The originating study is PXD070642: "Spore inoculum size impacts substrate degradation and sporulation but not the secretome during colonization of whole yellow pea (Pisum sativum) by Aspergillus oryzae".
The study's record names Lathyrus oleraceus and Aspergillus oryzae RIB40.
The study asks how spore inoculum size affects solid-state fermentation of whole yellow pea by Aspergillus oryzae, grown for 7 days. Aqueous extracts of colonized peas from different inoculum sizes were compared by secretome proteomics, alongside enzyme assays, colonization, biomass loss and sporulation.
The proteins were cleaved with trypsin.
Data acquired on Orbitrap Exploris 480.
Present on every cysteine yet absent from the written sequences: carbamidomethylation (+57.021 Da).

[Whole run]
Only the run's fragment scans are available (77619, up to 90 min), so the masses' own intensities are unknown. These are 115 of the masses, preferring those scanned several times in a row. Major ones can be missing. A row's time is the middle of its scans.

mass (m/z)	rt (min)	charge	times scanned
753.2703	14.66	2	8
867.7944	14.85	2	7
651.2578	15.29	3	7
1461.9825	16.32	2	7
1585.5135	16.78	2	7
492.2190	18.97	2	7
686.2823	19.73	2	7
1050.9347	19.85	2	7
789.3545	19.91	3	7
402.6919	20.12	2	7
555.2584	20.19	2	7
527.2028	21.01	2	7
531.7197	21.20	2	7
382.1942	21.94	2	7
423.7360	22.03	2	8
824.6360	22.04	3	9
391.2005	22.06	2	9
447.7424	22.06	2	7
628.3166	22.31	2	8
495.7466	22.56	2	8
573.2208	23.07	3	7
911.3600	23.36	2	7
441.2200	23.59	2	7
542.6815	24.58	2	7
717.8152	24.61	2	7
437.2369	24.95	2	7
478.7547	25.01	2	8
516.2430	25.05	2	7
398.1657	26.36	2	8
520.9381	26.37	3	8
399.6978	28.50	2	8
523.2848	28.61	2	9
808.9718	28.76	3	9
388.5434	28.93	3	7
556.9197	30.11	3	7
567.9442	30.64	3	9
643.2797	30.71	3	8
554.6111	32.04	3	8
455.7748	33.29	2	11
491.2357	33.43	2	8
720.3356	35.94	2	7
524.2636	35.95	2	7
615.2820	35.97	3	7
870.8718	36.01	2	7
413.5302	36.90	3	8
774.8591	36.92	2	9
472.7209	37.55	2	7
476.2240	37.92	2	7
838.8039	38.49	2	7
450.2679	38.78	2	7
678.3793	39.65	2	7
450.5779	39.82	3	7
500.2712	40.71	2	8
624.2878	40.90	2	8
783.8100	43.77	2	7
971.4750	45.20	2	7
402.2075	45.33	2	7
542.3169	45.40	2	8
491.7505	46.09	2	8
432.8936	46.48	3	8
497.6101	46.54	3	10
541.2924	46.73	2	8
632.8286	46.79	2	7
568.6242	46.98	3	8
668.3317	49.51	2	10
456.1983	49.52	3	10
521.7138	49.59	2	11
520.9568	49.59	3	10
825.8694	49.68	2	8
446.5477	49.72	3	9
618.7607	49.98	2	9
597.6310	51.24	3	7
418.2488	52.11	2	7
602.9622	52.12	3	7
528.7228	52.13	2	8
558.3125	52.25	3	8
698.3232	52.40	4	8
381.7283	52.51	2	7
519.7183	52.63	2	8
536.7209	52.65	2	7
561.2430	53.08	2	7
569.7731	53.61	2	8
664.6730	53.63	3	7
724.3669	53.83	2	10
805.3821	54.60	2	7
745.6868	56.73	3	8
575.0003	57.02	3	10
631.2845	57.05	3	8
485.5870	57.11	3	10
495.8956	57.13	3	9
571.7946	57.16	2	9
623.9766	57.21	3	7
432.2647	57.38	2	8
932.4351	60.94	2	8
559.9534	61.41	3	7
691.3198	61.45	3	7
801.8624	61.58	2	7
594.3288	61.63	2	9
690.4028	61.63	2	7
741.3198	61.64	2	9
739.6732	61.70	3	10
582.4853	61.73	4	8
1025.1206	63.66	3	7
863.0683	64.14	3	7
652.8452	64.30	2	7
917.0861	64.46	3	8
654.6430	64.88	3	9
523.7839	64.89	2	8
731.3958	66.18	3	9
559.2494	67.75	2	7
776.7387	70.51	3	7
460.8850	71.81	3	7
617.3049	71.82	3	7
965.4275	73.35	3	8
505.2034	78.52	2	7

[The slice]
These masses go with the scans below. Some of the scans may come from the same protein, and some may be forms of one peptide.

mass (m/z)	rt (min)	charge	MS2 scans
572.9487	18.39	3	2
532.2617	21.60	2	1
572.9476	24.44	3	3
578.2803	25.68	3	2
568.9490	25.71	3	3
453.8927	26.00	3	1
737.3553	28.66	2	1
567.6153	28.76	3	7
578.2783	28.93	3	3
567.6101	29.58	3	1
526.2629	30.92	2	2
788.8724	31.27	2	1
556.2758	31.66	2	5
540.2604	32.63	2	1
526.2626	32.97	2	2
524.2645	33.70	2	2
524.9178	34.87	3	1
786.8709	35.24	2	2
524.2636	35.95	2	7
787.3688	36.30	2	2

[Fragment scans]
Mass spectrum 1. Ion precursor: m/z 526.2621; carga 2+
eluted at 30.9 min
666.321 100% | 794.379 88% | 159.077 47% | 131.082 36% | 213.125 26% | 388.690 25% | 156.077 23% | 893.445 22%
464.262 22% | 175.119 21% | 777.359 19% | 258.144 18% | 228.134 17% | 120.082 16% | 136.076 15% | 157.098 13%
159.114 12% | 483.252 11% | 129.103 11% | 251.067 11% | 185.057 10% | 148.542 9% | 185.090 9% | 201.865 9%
Top hit: SAVQSDVW(+3.99)R
Match probability: 0.90
Other contenders: none
Assignments:
131.082  a2
159.077  b2
175.119  y1
228.134  int. VQ
258.144  b3
388.690  y6-H2O++
464.262  y3
666.321  y5
777.359  y6-NH3
794.379  y6
893.445  y7

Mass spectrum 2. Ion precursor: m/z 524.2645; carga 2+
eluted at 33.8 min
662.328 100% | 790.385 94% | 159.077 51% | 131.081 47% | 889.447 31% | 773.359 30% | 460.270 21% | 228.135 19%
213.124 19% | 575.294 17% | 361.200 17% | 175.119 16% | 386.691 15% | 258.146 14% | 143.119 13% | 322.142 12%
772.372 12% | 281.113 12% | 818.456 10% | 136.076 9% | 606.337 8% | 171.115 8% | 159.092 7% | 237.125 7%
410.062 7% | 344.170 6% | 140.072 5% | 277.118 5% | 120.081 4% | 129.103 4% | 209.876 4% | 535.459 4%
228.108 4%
Against scan 1, this peptide measures about 4.00 Da lighter. Recurring here: scan 1's b2, b3 and y1. Shifted by that mass: that scan's y3 to 460.270, y5 to 662.328, y6 to 790.385.
Top hit: SAVQSDVWR
Match probability: 0.99
Other contenders: none
Assignments:
131.081  a2
143.119  int. AV-CO
159.077  b2
159.092  imm. W
171.115  int. AV
175.119  y1
228.135  int. VQ
258.146  b3
344.170  y2-NH3
361.200  y2
386.691  y6-H2O++
460.270  y3
575.294  y4
662.328  y5
772.372  y6-H2O
773.359  y6-NH3
790.385  y6

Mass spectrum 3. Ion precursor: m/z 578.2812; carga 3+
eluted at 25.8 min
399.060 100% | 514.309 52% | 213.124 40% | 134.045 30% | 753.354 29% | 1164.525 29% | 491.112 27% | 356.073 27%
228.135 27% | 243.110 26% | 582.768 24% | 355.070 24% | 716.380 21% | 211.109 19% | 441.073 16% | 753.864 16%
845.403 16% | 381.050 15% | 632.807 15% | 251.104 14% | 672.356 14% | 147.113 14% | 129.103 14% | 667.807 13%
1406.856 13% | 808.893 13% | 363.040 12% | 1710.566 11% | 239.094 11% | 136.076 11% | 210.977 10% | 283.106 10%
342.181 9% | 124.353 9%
Top hit: VQNGAVTW(+31.99)ESDPNRK
Match probability: 0.90
Other contenders: none
Assignments:
129.103  y1-H2O
147.113  y1
211.109  b2-NH3
228.135  b2
243.110  int. NGA
342.181  b3
514.309  y4
582.768  y9++
667.807  y11++
716.380  y6
753.354  y13++
845.403  y7
1164.525  y9

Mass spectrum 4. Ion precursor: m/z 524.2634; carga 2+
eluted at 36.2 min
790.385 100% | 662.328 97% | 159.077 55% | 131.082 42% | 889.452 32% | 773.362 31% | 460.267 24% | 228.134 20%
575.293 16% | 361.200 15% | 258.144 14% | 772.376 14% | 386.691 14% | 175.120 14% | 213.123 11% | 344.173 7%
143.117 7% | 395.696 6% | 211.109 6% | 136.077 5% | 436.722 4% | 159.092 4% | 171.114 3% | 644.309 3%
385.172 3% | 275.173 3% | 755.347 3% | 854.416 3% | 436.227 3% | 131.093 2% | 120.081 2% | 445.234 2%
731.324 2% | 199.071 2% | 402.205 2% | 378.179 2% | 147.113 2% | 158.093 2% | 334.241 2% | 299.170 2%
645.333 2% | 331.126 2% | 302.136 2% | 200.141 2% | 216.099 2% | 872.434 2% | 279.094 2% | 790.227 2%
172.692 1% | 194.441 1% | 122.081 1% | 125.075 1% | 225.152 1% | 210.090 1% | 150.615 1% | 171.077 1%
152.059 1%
Same precursor as scan 2, but 2 min later. Shared peaks include that scan's b2, b3, y1, y2, y3, y4, y5 and y6.
Top hit: SAVQSDVWR
Match probability: 0.99
Other contenders: none
Assignments:
131.082  a2
143.117  int. AV-CO
158.093  y1-NH3
159.077  b2
159.092  imm. W
171.114  int. AV
175.120  y1
200.141  int. VQ-CO
216.099  int. QS
228.134  int. VQ
258.144  b3
299.170  int. AVQ
302.136  int. SDV
331.126  int. QSD
344.173  y2-NH3
361.200  y2
386.691  y6-H2O++
395.696  y6++
436.227  y7-H2O++
436.722  y7-NH3++
445.234  y7++
460.267  y3
575.293  y4
644.309  y5-H2O
662.328  y5
772.376  y6-H2O
773.362  y6-NH3
790.385  y6
872.434  y7-NH3
889.452  y7

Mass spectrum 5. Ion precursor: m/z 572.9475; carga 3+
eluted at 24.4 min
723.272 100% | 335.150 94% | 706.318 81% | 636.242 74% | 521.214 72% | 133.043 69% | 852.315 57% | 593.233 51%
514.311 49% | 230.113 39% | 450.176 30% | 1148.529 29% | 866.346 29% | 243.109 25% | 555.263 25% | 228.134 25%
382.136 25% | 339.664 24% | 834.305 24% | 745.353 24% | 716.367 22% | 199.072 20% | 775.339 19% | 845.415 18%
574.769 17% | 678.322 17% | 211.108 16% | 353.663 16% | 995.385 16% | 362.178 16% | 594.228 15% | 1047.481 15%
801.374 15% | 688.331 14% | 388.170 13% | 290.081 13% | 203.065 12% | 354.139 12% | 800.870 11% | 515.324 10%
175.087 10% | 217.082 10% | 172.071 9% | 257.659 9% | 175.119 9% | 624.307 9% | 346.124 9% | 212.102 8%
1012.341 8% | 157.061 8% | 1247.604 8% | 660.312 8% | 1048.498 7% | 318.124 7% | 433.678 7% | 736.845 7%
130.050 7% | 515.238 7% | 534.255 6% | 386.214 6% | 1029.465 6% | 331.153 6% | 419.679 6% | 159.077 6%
Relative to scan 3, the neutral mass is about 16.00 Da lighter. Shared peaks include that scan's b2, y4, y6 and y7. Shifted by that mass, divided by the ion's charge: that scan's y9 to 1148.529, y9++ to 574.769, y13++ to 745.353.
Top hit: VQNGAVTW(+15.99)ESDPNRK
Match probability: 0.90
Other contenders: none
Assignments:
211.108  b2-NH3
228.134  b2
243.109  int. NGA
257.659  y4++
514.311  y4
515.238  y8-H2O++
574.769  y9++
624.307  y10++
688.331  y12++
716.367  y6
736.845  y13-NH3++
745.353  y13++
800.870  y14-NH3++
801.374  y14-NH3++ M+1
845.415  y7
1029.465  y8-H2O
1047.481  y8
1148.529  y9
1247.604  y10

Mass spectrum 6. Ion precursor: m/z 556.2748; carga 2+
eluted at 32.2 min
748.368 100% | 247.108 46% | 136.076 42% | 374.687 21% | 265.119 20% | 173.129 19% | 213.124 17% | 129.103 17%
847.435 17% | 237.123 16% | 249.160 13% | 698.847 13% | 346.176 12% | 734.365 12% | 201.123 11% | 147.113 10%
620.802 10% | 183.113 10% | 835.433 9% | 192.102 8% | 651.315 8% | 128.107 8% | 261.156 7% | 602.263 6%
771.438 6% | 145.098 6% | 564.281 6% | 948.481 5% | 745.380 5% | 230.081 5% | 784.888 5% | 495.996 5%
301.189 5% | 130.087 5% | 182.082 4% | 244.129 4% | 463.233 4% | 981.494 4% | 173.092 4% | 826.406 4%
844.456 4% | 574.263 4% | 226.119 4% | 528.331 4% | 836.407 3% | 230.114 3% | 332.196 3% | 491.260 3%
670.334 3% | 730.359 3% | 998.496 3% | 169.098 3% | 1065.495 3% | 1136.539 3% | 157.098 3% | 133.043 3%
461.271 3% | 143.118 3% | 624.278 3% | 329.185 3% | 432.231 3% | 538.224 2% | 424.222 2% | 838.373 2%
Top hit: YTVPSTCGVK
Match probability: 0.99
Other contenders: none
Assignments:
129.103  y1-H2O
130.087  y1-NH3
133.043  imm. C(cam)
136.076  imm. Y
147.113  y1
157.098  int. GV
173.129  int. TV-CO
183.113  int. TV-H2O
201.123  int. TV
237.123  a2
247.108  b2-H2O
265.119  b2
346.176  b3-H2O
374.687  y7++
424.222  y8++
463.233  y4
564.281  y5
602.263  int. PSTCGV
651.315  y6
730.359  y7-H2O
748.368  y7
847.435  y8
948.481  y9

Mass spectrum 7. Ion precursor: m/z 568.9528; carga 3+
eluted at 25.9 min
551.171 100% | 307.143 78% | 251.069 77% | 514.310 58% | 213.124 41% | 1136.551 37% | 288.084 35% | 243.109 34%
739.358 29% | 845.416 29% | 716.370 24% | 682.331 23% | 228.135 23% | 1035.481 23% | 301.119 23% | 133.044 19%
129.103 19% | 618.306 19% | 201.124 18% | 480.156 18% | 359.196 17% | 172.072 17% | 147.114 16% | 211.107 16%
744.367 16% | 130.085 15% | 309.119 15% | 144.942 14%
Against scan 5, this peptide measures about 11.98 Da lighter. The peaks in common include that scan's b2, y4, y6 and y7. Moved by the same mass, divided by the ion's charge: that scan's y8 to 1035.481, y9 to 1136.551, y10++ to 618.306, y12++ to 682.331, y13++ to 739.358.
Top hit: VQNGAVTW(+3.99)ESDPNRK
Match probability: 0.90
Other contenders: none
Assignments:
129.103  y1-H2O
130.085  y1-NH3
147.114  y1
211.107  b2-NH3
228.135  b2
243.109  int. NGA
514.310  y4
618.306  y10++
682.331  y12++
716.370  y6
739.358  y13++
845.416  y7
1035.481  y8
1136.551  y9

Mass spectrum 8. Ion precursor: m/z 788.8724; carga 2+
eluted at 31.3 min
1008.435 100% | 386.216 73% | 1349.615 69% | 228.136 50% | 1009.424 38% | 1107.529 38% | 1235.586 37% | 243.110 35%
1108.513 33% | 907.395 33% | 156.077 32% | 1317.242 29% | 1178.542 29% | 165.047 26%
Top hit: VQNGAVTW(+3.99)ESDPNR
Match probability: 0.35
Other contenders: none
Assignments:
228.136  b2
243.110  int. QN
386.216  y3
907.395  y7
1008.435  y8
1178.542  y10
1349.615  y12

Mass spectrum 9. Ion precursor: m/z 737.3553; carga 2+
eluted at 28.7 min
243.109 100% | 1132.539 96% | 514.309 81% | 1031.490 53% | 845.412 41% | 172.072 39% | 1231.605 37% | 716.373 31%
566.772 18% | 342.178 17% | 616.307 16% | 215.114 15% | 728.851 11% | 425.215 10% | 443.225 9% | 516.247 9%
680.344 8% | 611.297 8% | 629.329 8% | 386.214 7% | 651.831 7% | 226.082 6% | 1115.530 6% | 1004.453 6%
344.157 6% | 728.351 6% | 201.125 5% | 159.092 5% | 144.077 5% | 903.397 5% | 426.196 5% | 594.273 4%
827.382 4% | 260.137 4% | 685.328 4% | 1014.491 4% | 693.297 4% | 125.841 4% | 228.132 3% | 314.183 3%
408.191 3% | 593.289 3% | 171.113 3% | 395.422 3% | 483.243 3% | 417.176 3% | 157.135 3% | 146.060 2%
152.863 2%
Relative to scan 7, the neutral mass is about 231.14 Da lighter. The peaks in common include that scan's y4, y6 and y7. Moved by the same mass, divided by the ion's charge: that scan's y12++ to 566.772 (y9++ here).
Top hit: NGAVTWESDPNRK
Match probability: 0.99
Other contenders: none
Assignments:
144.077  a2
159.092  imm. W
171.113  int. AV
172.072  b2
201.125  int. VT
215.114  a3
226.082  b3-NH3
228.132  int. GAV
243.109  b3
314.183  a4
342.178  b4
417.176  int. TWE
425.215  b5-H2O
426.196  b5-NH3
443.225  b5
514.309  y4
516.247  y8++
566.772  y9++
611.297  b6-H2O
616.307  y10++
651.831  y11++
716.373  y6
728.351  prec-H2O++
728.851  prec-NH3++
845.412  y7
1031.490  y8
1132.539  y9
1231.605  y10

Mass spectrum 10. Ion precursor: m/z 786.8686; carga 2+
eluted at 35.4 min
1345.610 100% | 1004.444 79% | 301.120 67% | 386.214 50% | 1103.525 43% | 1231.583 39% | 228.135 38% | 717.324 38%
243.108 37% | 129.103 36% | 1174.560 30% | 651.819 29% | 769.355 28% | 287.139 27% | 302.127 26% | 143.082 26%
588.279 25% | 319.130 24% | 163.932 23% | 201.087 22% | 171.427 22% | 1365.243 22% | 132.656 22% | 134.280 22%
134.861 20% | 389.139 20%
Compared with scan 5, the neutral mass is about 144.10 Da lighter. The peaks in common include scan 5's b2. Shifted by that mass: scan 5's y9 to 1004.444 (y8 here), y10 to 1103.525 (y9 here).
Top hit: VQNGAVTWESDPNR
Match probability: 0.99
Other contenders: none
Assignments:
228.135  b2
386.214  y3
588.279  y5
717.324  y6
1004.444  y8
1103.525  y9
1174.560  y10
1231.583  y11
1345.610  y12

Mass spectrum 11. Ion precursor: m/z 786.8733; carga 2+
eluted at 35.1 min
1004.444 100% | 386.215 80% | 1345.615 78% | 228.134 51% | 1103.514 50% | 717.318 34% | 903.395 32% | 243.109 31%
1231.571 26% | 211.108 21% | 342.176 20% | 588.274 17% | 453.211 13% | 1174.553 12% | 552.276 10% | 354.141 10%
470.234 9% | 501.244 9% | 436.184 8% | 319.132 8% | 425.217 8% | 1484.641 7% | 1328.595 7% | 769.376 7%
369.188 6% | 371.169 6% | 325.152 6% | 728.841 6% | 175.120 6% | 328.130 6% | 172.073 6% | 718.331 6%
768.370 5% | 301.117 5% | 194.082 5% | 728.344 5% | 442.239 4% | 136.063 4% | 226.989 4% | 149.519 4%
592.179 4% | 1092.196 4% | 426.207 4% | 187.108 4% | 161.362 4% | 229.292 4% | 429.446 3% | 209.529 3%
The same precursor as scan 10 and at about the same time. The peaks in common include scan 10's y3, y5, y6, y8, y9, y10, y11 and y12.
Top hit: VQNGAVTWESDPNR
Match probability: 0.99
Other contenders: none
Assignments:
172.073  int. NG
175.120  y1
211.108  b2-NH3
228.134  b2
243.109  int. QN
325.152  b3-NH3
342.176  b3
369.188  y3-NH3
371.169  int. QNGA
386.215  y3
442.239  a5
453.211  b5-NH3
470.234  b5
501.244  y4
552.276  b6-NH3
588.274  y5
717.318  y6
903.395  y7
1004.444  y8
1103.514  y9
1174.553  y10
1231.571  y11
1328.595  y12-NH3
1345.615  y12

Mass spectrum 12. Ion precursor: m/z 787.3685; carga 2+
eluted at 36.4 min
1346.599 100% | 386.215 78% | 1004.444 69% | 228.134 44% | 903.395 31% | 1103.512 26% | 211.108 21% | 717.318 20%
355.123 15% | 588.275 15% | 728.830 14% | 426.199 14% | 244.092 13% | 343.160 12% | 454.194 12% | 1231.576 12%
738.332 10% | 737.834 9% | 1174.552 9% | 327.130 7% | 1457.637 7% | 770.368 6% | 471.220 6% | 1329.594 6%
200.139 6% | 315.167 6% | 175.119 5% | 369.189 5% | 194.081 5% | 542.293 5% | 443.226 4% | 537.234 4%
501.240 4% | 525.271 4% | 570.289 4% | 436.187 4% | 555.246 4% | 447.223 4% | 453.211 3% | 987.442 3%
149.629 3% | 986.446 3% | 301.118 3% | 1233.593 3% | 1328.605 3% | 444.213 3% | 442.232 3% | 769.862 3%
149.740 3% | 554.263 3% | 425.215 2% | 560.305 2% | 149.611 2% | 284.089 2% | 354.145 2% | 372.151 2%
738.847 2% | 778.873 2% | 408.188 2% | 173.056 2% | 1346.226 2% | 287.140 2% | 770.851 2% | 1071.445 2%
Relative to scan 11, this peptide measures about 0.99 Da heavier. The peaks in common include that scan's y4, y5, y6, y7, y8, y9, y10 and y11. Moved by the same mass: scan 11's b3 to 343.160, b5 to 471.220, y12 to 1346.599.
Top hit: VQN(+0.98)GAVTWESDPNR
Match probability: 0.99
Other contenders: none
Assignments:
173.056  int. N(+0.98)G
175.119  y1
200.139  a2
211.108  b2-NH3
228.134  b2
244.092  int. QN(+0.98)
315.167  a3
327.130  int. DPN
343.160  b3
369.189  y3-NH3
372.151  int. QN(+0.98)GA
386.215  y3
443.226  a5
453.211  b5-H2O
454.194  b5-NH3
471.220  b5
501.240  y4
542.293  a6
570.289  b6
588.275  y5
717.318  y6
728.830  y13-H2O++
737.834  y13++
738.332  y13++ M+1
903.395  y7
1004.444  y8
1103.512  y9
1174.552  y10
1231.576  y11
1346.599  y12
1457.637  y13-NH3

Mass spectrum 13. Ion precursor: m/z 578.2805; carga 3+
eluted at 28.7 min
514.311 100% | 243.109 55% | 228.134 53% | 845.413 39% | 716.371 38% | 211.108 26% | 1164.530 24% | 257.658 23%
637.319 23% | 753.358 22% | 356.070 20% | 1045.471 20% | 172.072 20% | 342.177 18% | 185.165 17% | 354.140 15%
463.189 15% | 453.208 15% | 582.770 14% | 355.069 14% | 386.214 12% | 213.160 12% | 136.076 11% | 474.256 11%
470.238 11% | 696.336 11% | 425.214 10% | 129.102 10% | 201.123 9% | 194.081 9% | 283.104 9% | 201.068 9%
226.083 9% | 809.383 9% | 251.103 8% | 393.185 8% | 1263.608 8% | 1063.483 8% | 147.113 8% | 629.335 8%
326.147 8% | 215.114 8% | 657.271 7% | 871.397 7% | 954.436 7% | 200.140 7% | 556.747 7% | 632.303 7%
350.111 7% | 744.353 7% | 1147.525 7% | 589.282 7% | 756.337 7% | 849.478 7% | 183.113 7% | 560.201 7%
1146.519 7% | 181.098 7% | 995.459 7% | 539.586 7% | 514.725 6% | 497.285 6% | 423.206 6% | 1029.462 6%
The same precursor as scan 3, but 3 min later. Shared peaks include that scan's b3, y1, y4, y6, y7, y9, y9++ and y13++.
Top hit: VQNGAVTW(+31.99)ESDPNRK
Match probability: 0.90
Other contenders: none
Assignments:
129.102  y1-H2O
147.113  y1
172.072  int. NG
183.113  int. VT-H2O
200.140  a2
201.123  int. VT
211.108  b2-NH3
215.114  int. QN-CO
228.134  b2
243.109  int. QN
257.658  y4++
342.177  b3
423.206  y7++
453.208  b5-NH3
470.238  b5
497.285  y4-NH3
514.311  y4
582.770  y9++
629.335  y5
632.303  y10++
696.336  y12++
716.371  y6
744.353  y13-H2O++
753.358  y13++
845.413  y7
871.397  b8-NH3
1045.471  y8-H2O
1063.483  y8
1146.519  y9-H2O
1147.525  y9-H2O M+1
1164.530  y9
1263.608  y10

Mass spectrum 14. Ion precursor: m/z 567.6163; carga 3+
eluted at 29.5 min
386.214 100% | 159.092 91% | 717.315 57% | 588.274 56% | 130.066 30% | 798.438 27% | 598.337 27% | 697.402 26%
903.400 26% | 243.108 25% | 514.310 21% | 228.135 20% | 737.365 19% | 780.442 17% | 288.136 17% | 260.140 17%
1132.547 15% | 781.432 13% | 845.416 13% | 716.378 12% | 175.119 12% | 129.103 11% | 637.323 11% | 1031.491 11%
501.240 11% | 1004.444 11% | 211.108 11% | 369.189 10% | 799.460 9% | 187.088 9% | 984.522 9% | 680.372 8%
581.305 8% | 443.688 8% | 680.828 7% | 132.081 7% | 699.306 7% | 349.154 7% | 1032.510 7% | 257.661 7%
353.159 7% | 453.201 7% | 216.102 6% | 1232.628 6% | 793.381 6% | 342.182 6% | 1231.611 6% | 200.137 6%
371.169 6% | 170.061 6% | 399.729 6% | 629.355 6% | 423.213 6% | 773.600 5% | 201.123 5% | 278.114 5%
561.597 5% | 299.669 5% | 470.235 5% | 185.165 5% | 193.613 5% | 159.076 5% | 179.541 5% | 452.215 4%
Relative to scan 7, this peptide measures about 4.01 Da lighter. Shared peaks include that scan's b2, y4, y6 and y7. Moved by the same mass, divided by the ion's charge: that scan's y8 to 1031.491, y9 to 1132.547, y13++ to 737.365.
Top hit: VQNGAVTWESDPNRK
Match probability: 0.99
Other contenders: none
Assignments:
129.103  y1-H2O
159.092  imm. W
200.137  a2
211.108  b2-NH3
228.135  b2
243.108  int. NGA
257.661  y4++
342.182  b3
371.169  int. QNGA
423.213  y7++
453.201  b5-NH3
470.235  b5
514.310  y4
716.378  y6
737.365  y13++
845.416  y7
1031.491  y8
1132.547  y9
1231.611  y10

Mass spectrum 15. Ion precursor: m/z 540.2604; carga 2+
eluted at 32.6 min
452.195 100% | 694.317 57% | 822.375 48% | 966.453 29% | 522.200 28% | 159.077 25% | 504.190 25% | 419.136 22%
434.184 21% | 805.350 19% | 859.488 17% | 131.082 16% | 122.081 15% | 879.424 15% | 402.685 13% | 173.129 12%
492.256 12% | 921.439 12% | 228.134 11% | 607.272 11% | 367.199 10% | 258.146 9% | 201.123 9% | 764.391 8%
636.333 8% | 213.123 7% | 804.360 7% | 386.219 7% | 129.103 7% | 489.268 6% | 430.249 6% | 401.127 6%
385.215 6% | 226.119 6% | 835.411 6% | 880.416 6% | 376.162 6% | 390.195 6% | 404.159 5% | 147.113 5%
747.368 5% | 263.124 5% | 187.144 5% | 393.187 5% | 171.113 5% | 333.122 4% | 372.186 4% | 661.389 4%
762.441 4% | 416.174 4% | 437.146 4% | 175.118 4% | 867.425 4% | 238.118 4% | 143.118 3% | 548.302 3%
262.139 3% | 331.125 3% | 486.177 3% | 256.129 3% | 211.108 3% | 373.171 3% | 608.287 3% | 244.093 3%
Relative to scan 2, the neutral mass is about 31.99 Da heavier. The peaks in common include scan 2's b2, b3 and y1. Moved by the same mass: that scan's y2 to 393.187, y3 to 492.256, y5 to 694.317, y6 to 822.375.
Top hit: SAVQSDVW(+31.99)R
Match probability: 0.90
Other contenders: none
Assignments:
131.082  a2
159.077  b2
175.118  y1
258.146  b3
331.125  int. QSD
376.162  y2-NH3
393.187  y2
402.685  y6-H2O++
492.256  y3
694.317  y5
804.360  y6-H2O
805.350  y6-NH3
822.375  y6
921.439  y7

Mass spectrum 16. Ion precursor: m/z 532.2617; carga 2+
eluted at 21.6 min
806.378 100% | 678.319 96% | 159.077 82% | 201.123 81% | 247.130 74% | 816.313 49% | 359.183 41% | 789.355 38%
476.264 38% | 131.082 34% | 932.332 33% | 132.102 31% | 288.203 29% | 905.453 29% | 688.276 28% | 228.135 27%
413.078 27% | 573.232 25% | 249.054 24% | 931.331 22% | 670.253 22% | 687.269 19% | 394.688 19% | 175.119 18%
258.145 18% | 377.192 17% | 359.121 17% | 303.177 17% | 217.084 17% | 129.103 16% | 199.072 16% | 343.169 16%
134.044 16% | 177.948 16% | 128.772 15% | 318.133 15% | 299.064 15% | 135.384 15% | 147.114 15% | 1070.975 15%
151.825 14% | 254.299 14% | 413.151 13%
Relative to scan 2, the neutral mass is about 15.99 Da heavier. Shared peaks include scan 2's b2, b3 and y1. Moved by the same mass: that scan's y2 to 377.192, y3 to 476.264, y5 to 678.319, y6 to 806.378.
Top hit: SAVQSDVW(+15.99)R
Match probability: 0.90
Other contenders: none
Assignments:
131.082  a2
159.077  b2
175.119  y1
258.145  b3
359.183  y2-H2O
377.192  y2
394.688  y6-H2O++
476.264  y3
678.319  y5
789.355  y6-NH3
806.378  y6
905.453  y7

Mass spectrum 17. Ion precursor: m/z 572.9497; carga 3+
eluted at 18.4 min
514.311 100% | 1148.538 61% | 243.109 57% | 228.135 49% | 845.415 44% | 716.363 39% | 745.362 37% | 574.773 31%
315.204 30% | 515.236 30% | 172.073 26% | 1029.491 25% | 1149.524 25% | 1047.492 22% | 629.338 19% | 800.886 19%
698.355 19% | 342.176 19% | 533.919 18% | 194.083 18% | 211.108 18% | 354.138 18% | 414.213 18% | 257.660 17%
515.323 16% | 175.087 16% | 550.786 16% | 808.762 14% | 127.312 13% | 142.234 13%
Same precursor as scan 5, but 6 min earlier. The peaks in common include scan 5's y4, y4++, y6, y7, y8, y9, y9++ and y13++.
Top hit: VQNGAVTW(+15.99)ESDPNRK
Match probability: 0.90
Other contenders: none
Assignments:
172.073  int. NG
211.108  b2-NH3
228.135  b2
243.109  int. QN
257.660  y4++
342.176  b3
514.311  y4
515.236  y8-H2O++
574.773  y9++
629.338  y5
698.355  y6-H2O
716.363  y6
745.362  y13++
845.415  y7
1029.491  y8-H2O
1047.492  y8
1148.538  y9

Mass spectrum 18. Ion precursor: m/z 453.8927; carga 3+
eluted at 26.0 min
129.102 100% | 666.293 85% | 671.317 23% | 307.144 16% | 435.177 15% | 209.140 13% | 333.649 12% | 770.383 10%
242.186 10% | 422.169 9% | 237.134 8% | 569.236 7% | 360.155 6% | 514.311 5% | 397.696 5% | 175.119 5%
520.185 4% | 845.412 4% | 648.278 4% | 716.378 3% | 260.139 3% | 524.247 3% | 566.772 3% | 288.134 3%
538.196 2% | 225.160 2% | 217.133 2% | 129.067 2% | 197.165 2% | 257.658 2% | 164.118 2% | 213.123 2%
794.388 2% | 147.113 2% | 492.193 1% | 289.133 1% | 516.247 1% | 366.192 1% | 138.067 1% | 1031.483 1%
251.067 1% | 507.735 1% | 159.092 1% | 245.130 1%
Relative to scan 9, the neutral mass is about 114.04 Da lighter. Shared peaks include that scan's y4, y6, y7, y8, y8++ and y9++. Shifted by that mass: scan 9's b3 to 129.067 (b2 here).
Top hit: GAVTWESDPNRK
Match probability: 0.90
Other contenders: none
Assignments:
129.067  b2
129.102  y1-H2O
147.113  y1
159.092  imm. W
257.658  y4++
507.735  y8-NH3++
514.311  y4
516.247  y8++
566.772  y9++
716.378  y6
845.412  y7
1031.483  y8

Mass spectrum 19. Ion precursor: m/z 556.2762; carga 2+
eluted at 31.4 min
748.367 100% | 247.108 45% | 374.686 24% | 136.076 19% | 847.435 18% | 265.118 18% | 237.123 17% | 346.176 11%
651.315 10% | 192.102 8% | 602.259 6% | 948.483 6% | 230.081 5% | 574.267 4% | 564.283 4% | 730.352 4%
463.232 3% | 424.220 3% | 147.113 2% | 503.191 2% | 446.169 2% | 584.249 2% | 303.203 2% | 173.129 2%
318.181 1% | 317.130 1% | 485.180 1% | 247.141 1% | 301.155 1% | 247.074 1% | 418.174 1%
The same precursor as scan 6. Shared peaks include that scan's y4, y5, y6, y7, y7++, y8, y8++ and y9.
Top hit: YTVPSTCGVK
Match probability: 0.99
Other contenders: none
Assignments:
136.076  imm. Y
147.113  y1
237.123  a2
247.108  b2-H2O
265.118  b2
303.203  y3
317.130  int. CGV
346.176  b3-H2O
374.686  y7++
418.174  int. TCGV
424.220  y8++
446.169  int. PSTC
463.232  y4
503.191  int. PSTCG
564.283  y5
602.259  int. PSTCGV
651.315  y6
730.352  y7-H2O
748.367  y7
847.435  y8
948.483  y9

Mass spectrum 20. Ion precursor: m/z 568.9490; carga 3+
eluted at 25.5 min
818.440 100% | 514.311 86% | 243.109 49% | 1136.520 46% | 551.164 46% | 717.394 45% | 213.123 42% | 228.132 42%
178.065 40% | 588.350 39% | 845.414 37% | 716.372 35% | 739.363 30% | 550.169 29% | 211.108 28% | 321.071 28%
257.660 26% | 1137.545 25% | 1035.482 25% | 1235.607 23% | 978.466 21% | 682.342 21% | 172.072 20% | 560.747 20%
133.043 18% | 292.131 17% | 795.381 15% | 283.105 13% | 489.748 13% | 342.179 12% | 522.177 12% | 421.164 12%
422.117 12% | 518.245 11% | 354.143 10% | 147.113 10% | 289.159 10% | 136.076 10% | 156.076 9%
The same precursor as scan 7 and at about the same time. Shared peaks include that scan's b2, y1, y4, y6, y7, y8, y12++ and y13++.
Top hit: VQNGAVTW(+3.99)ESDPNRK
Match probability: 0.90
Other contenders: none
Assignments:
147.113  y1
211.108  b2-NH3
228.132  b2
243.109  int. NGA
257.660  y4++
342.179  b3
514.311  y4
518.245  y8++
682.342  y12++
716.372  y6
739.363  y13++
845.414  y7
1035.482  y8
1235.607  y10

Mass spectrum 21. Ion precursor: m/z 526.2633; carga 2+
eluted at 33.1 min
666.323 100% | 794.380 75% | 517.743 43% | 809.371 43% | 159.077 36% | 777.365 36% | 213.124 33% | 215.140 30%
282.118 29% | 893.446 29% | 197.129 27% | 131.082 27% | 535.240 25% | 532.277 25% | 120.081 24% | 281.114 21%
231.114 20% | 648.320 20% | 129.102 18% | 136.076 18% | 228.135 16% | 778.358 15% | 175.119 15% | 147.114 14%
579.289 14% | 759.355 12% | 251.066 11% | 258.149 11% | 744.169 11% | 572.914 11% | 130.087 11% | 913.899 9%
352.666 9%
Same precursor as scan 1, but 2 min later. The peaks in common include scan 1's b2, b3, y1, y5, y6 and y7.
Top hit: SAVQSDVW(+3.99)R
Match probability: 0.85
Other contenders: none
Assignments:
131.082  a2
159.077  b2
175.119  y1
228.135  int. VQ
258.149  b3
517.743  prec-NH3++
579.289  y4
666.323  y5
794.380  y6
893.446  y7

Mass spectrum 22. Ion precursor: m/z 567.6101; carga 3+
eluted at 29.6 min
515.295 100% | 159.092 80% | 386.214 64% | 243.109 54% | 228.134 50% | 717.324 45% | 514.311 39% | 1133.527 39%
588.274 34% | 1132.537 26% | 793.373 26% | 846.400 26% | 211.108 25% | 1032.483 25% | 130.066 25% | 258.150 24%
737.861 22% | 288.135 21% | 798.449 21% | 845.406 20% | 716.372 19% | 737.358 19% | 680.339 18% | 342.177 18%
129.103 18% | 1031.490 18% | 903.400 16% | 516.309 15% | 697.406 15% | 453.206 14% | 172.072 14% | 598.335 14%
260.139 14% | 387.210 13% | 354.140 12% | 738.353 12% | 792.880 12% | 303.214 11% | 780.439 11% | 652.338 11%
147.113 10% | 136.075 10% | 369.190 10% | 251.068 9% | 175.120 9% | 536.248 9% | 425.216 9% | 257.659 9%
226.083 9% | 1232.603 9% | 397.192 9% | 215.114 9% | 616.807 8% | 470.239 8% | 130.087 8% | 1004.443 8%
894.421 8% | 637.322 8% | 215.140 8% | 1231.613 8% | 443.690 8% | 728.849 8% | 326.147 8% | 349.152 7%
Same precursor as scan 14 and at about the same time. Shared peaks include that scan's y4, y4++, y6, y7, y8, y9, y10 and y13++.
Top hit: VQNGAVTWESDPNRK
Match probability: 0.90
Other contenders: none
Assignments:
129.103  y1-H2O
130.087  y1-NH3
147.113  y1
159.092  imm. W
211.108  b2-NH3
228.134  b2
243.109  int. NGA
257.659  y4++
303.214  y2
342.177  b3
453.206  b5-NH3
470.239  b5
514.311  y4
652.338  b7-H2O
680.339  y12++
716.372  y6
728.849  y13-NH3++
737.358  y13++
737.861  y13++ M+1
792.880  y14-NH3++
845.406  y7
1031.490  y8
1132.537  y9
1231.613  y10

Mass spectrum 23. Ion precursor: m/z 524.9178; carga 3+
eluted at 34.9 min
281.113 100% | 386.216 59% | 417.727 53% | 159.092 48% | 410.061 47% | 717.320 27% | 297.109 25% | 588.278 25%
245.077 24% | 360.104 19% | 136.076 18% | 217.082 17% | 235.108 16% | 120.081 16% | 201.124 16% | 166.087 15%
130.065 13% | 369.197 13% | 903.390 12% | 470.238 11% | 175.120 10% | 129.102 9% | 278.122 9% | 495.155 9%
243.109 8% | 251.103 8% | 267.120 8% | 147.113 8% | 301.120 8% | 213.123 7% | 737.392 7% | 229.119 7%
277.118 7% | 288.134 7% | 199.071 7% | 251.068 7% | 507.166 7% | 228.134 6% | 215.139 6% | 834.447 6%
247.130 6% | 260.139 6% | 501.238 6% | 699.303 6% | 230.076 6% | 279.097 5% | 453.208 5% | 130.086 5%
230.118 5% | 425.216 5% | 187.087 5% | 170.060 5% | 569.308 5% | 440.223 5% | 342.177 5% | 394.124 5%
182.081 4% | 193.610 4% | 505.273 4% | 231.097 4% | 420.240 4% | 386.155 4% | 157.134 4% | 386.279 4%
The same neutral mass as scan 11, in a different charge state and at about the same time. Shared peaks include that scan's b3, b5, y1, y3, y4, y5, y6 and y7.
Top hit: VQNGAVTWESDPNR
Match probability: 0.99
Other contenders: none
Assignments:
159.092  imm. W
175.120  y1
193.610  y3++
228.134  b2
243.109  int. NGA
342.177  b3
386.216  y3
453.208  b5-NH3
470.238  b5
501.238  y4
569.308  b6
588.278  y5
699.303  y6-H2O
717.320  y6
903.390  y7

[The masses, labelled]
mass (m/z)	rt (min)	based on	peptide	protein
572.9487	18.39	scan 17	VQNGAVTW(+15.99)ESDPNRK	glaA
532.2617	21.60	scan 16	SAVQSDVW(+15.99)R	glaA
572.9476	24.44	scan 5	VQNGAVTW(+15.99)ESDPNRK	glaA
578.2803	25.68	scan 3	VQNGAVTW(+31.99)ESDPNRK	glaA
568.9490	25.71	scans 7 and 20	VQNGAVTW(+3.99)ESDPNRK	glaA
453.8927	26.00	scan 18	GAVTWESDPNRK	glaA
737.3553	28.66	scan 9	NGAVTWESDPNRK	glaA
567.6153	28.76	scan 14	VQNGAVTWESDPNRK	glaA
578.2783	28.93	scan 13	VQNGAVTW(+31.99)ESDPNRK	glaA
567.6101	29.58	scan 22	VQNGAVTWESDPNRK	glaA
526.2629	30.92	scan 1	SAVQSDVW(+3.99)R	glaA
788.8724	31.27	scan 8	VQNGAVTW(+3.99)ESDPNR (only a guess)	glaA, if the peptide is right
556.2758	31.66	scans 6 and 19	YTVPSTCGVK	glaA
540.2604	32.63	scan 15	SAVQSDVW(+31.99)R	glaA
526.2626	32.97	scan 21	SAVQSDVW(+3.99)R	glaA
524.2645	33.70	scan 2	SAVQSDVWR	glaA
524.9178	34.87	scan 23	VQNGAVTWESDPNR	glaA
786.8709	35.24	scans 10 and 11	VQNGAVTWESDPNR	glaA
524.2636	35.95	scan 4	SAVQSDVWR	glaA
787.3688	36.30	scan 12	VQN(+0.98)GAVTWESDPNR	glaA

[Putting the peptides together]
- Scans 1, 2, 3, 4, 5, 6, 7, 9, 10, 11, 12, 13, 14, 15, 16, 17, 18, 19, 20, 21, 22 and 23: 6 peptides of Glucoamylase (glaA, P36914). These scans cover residues 579-612 of its 612 residues. Scan 8 may belong here too.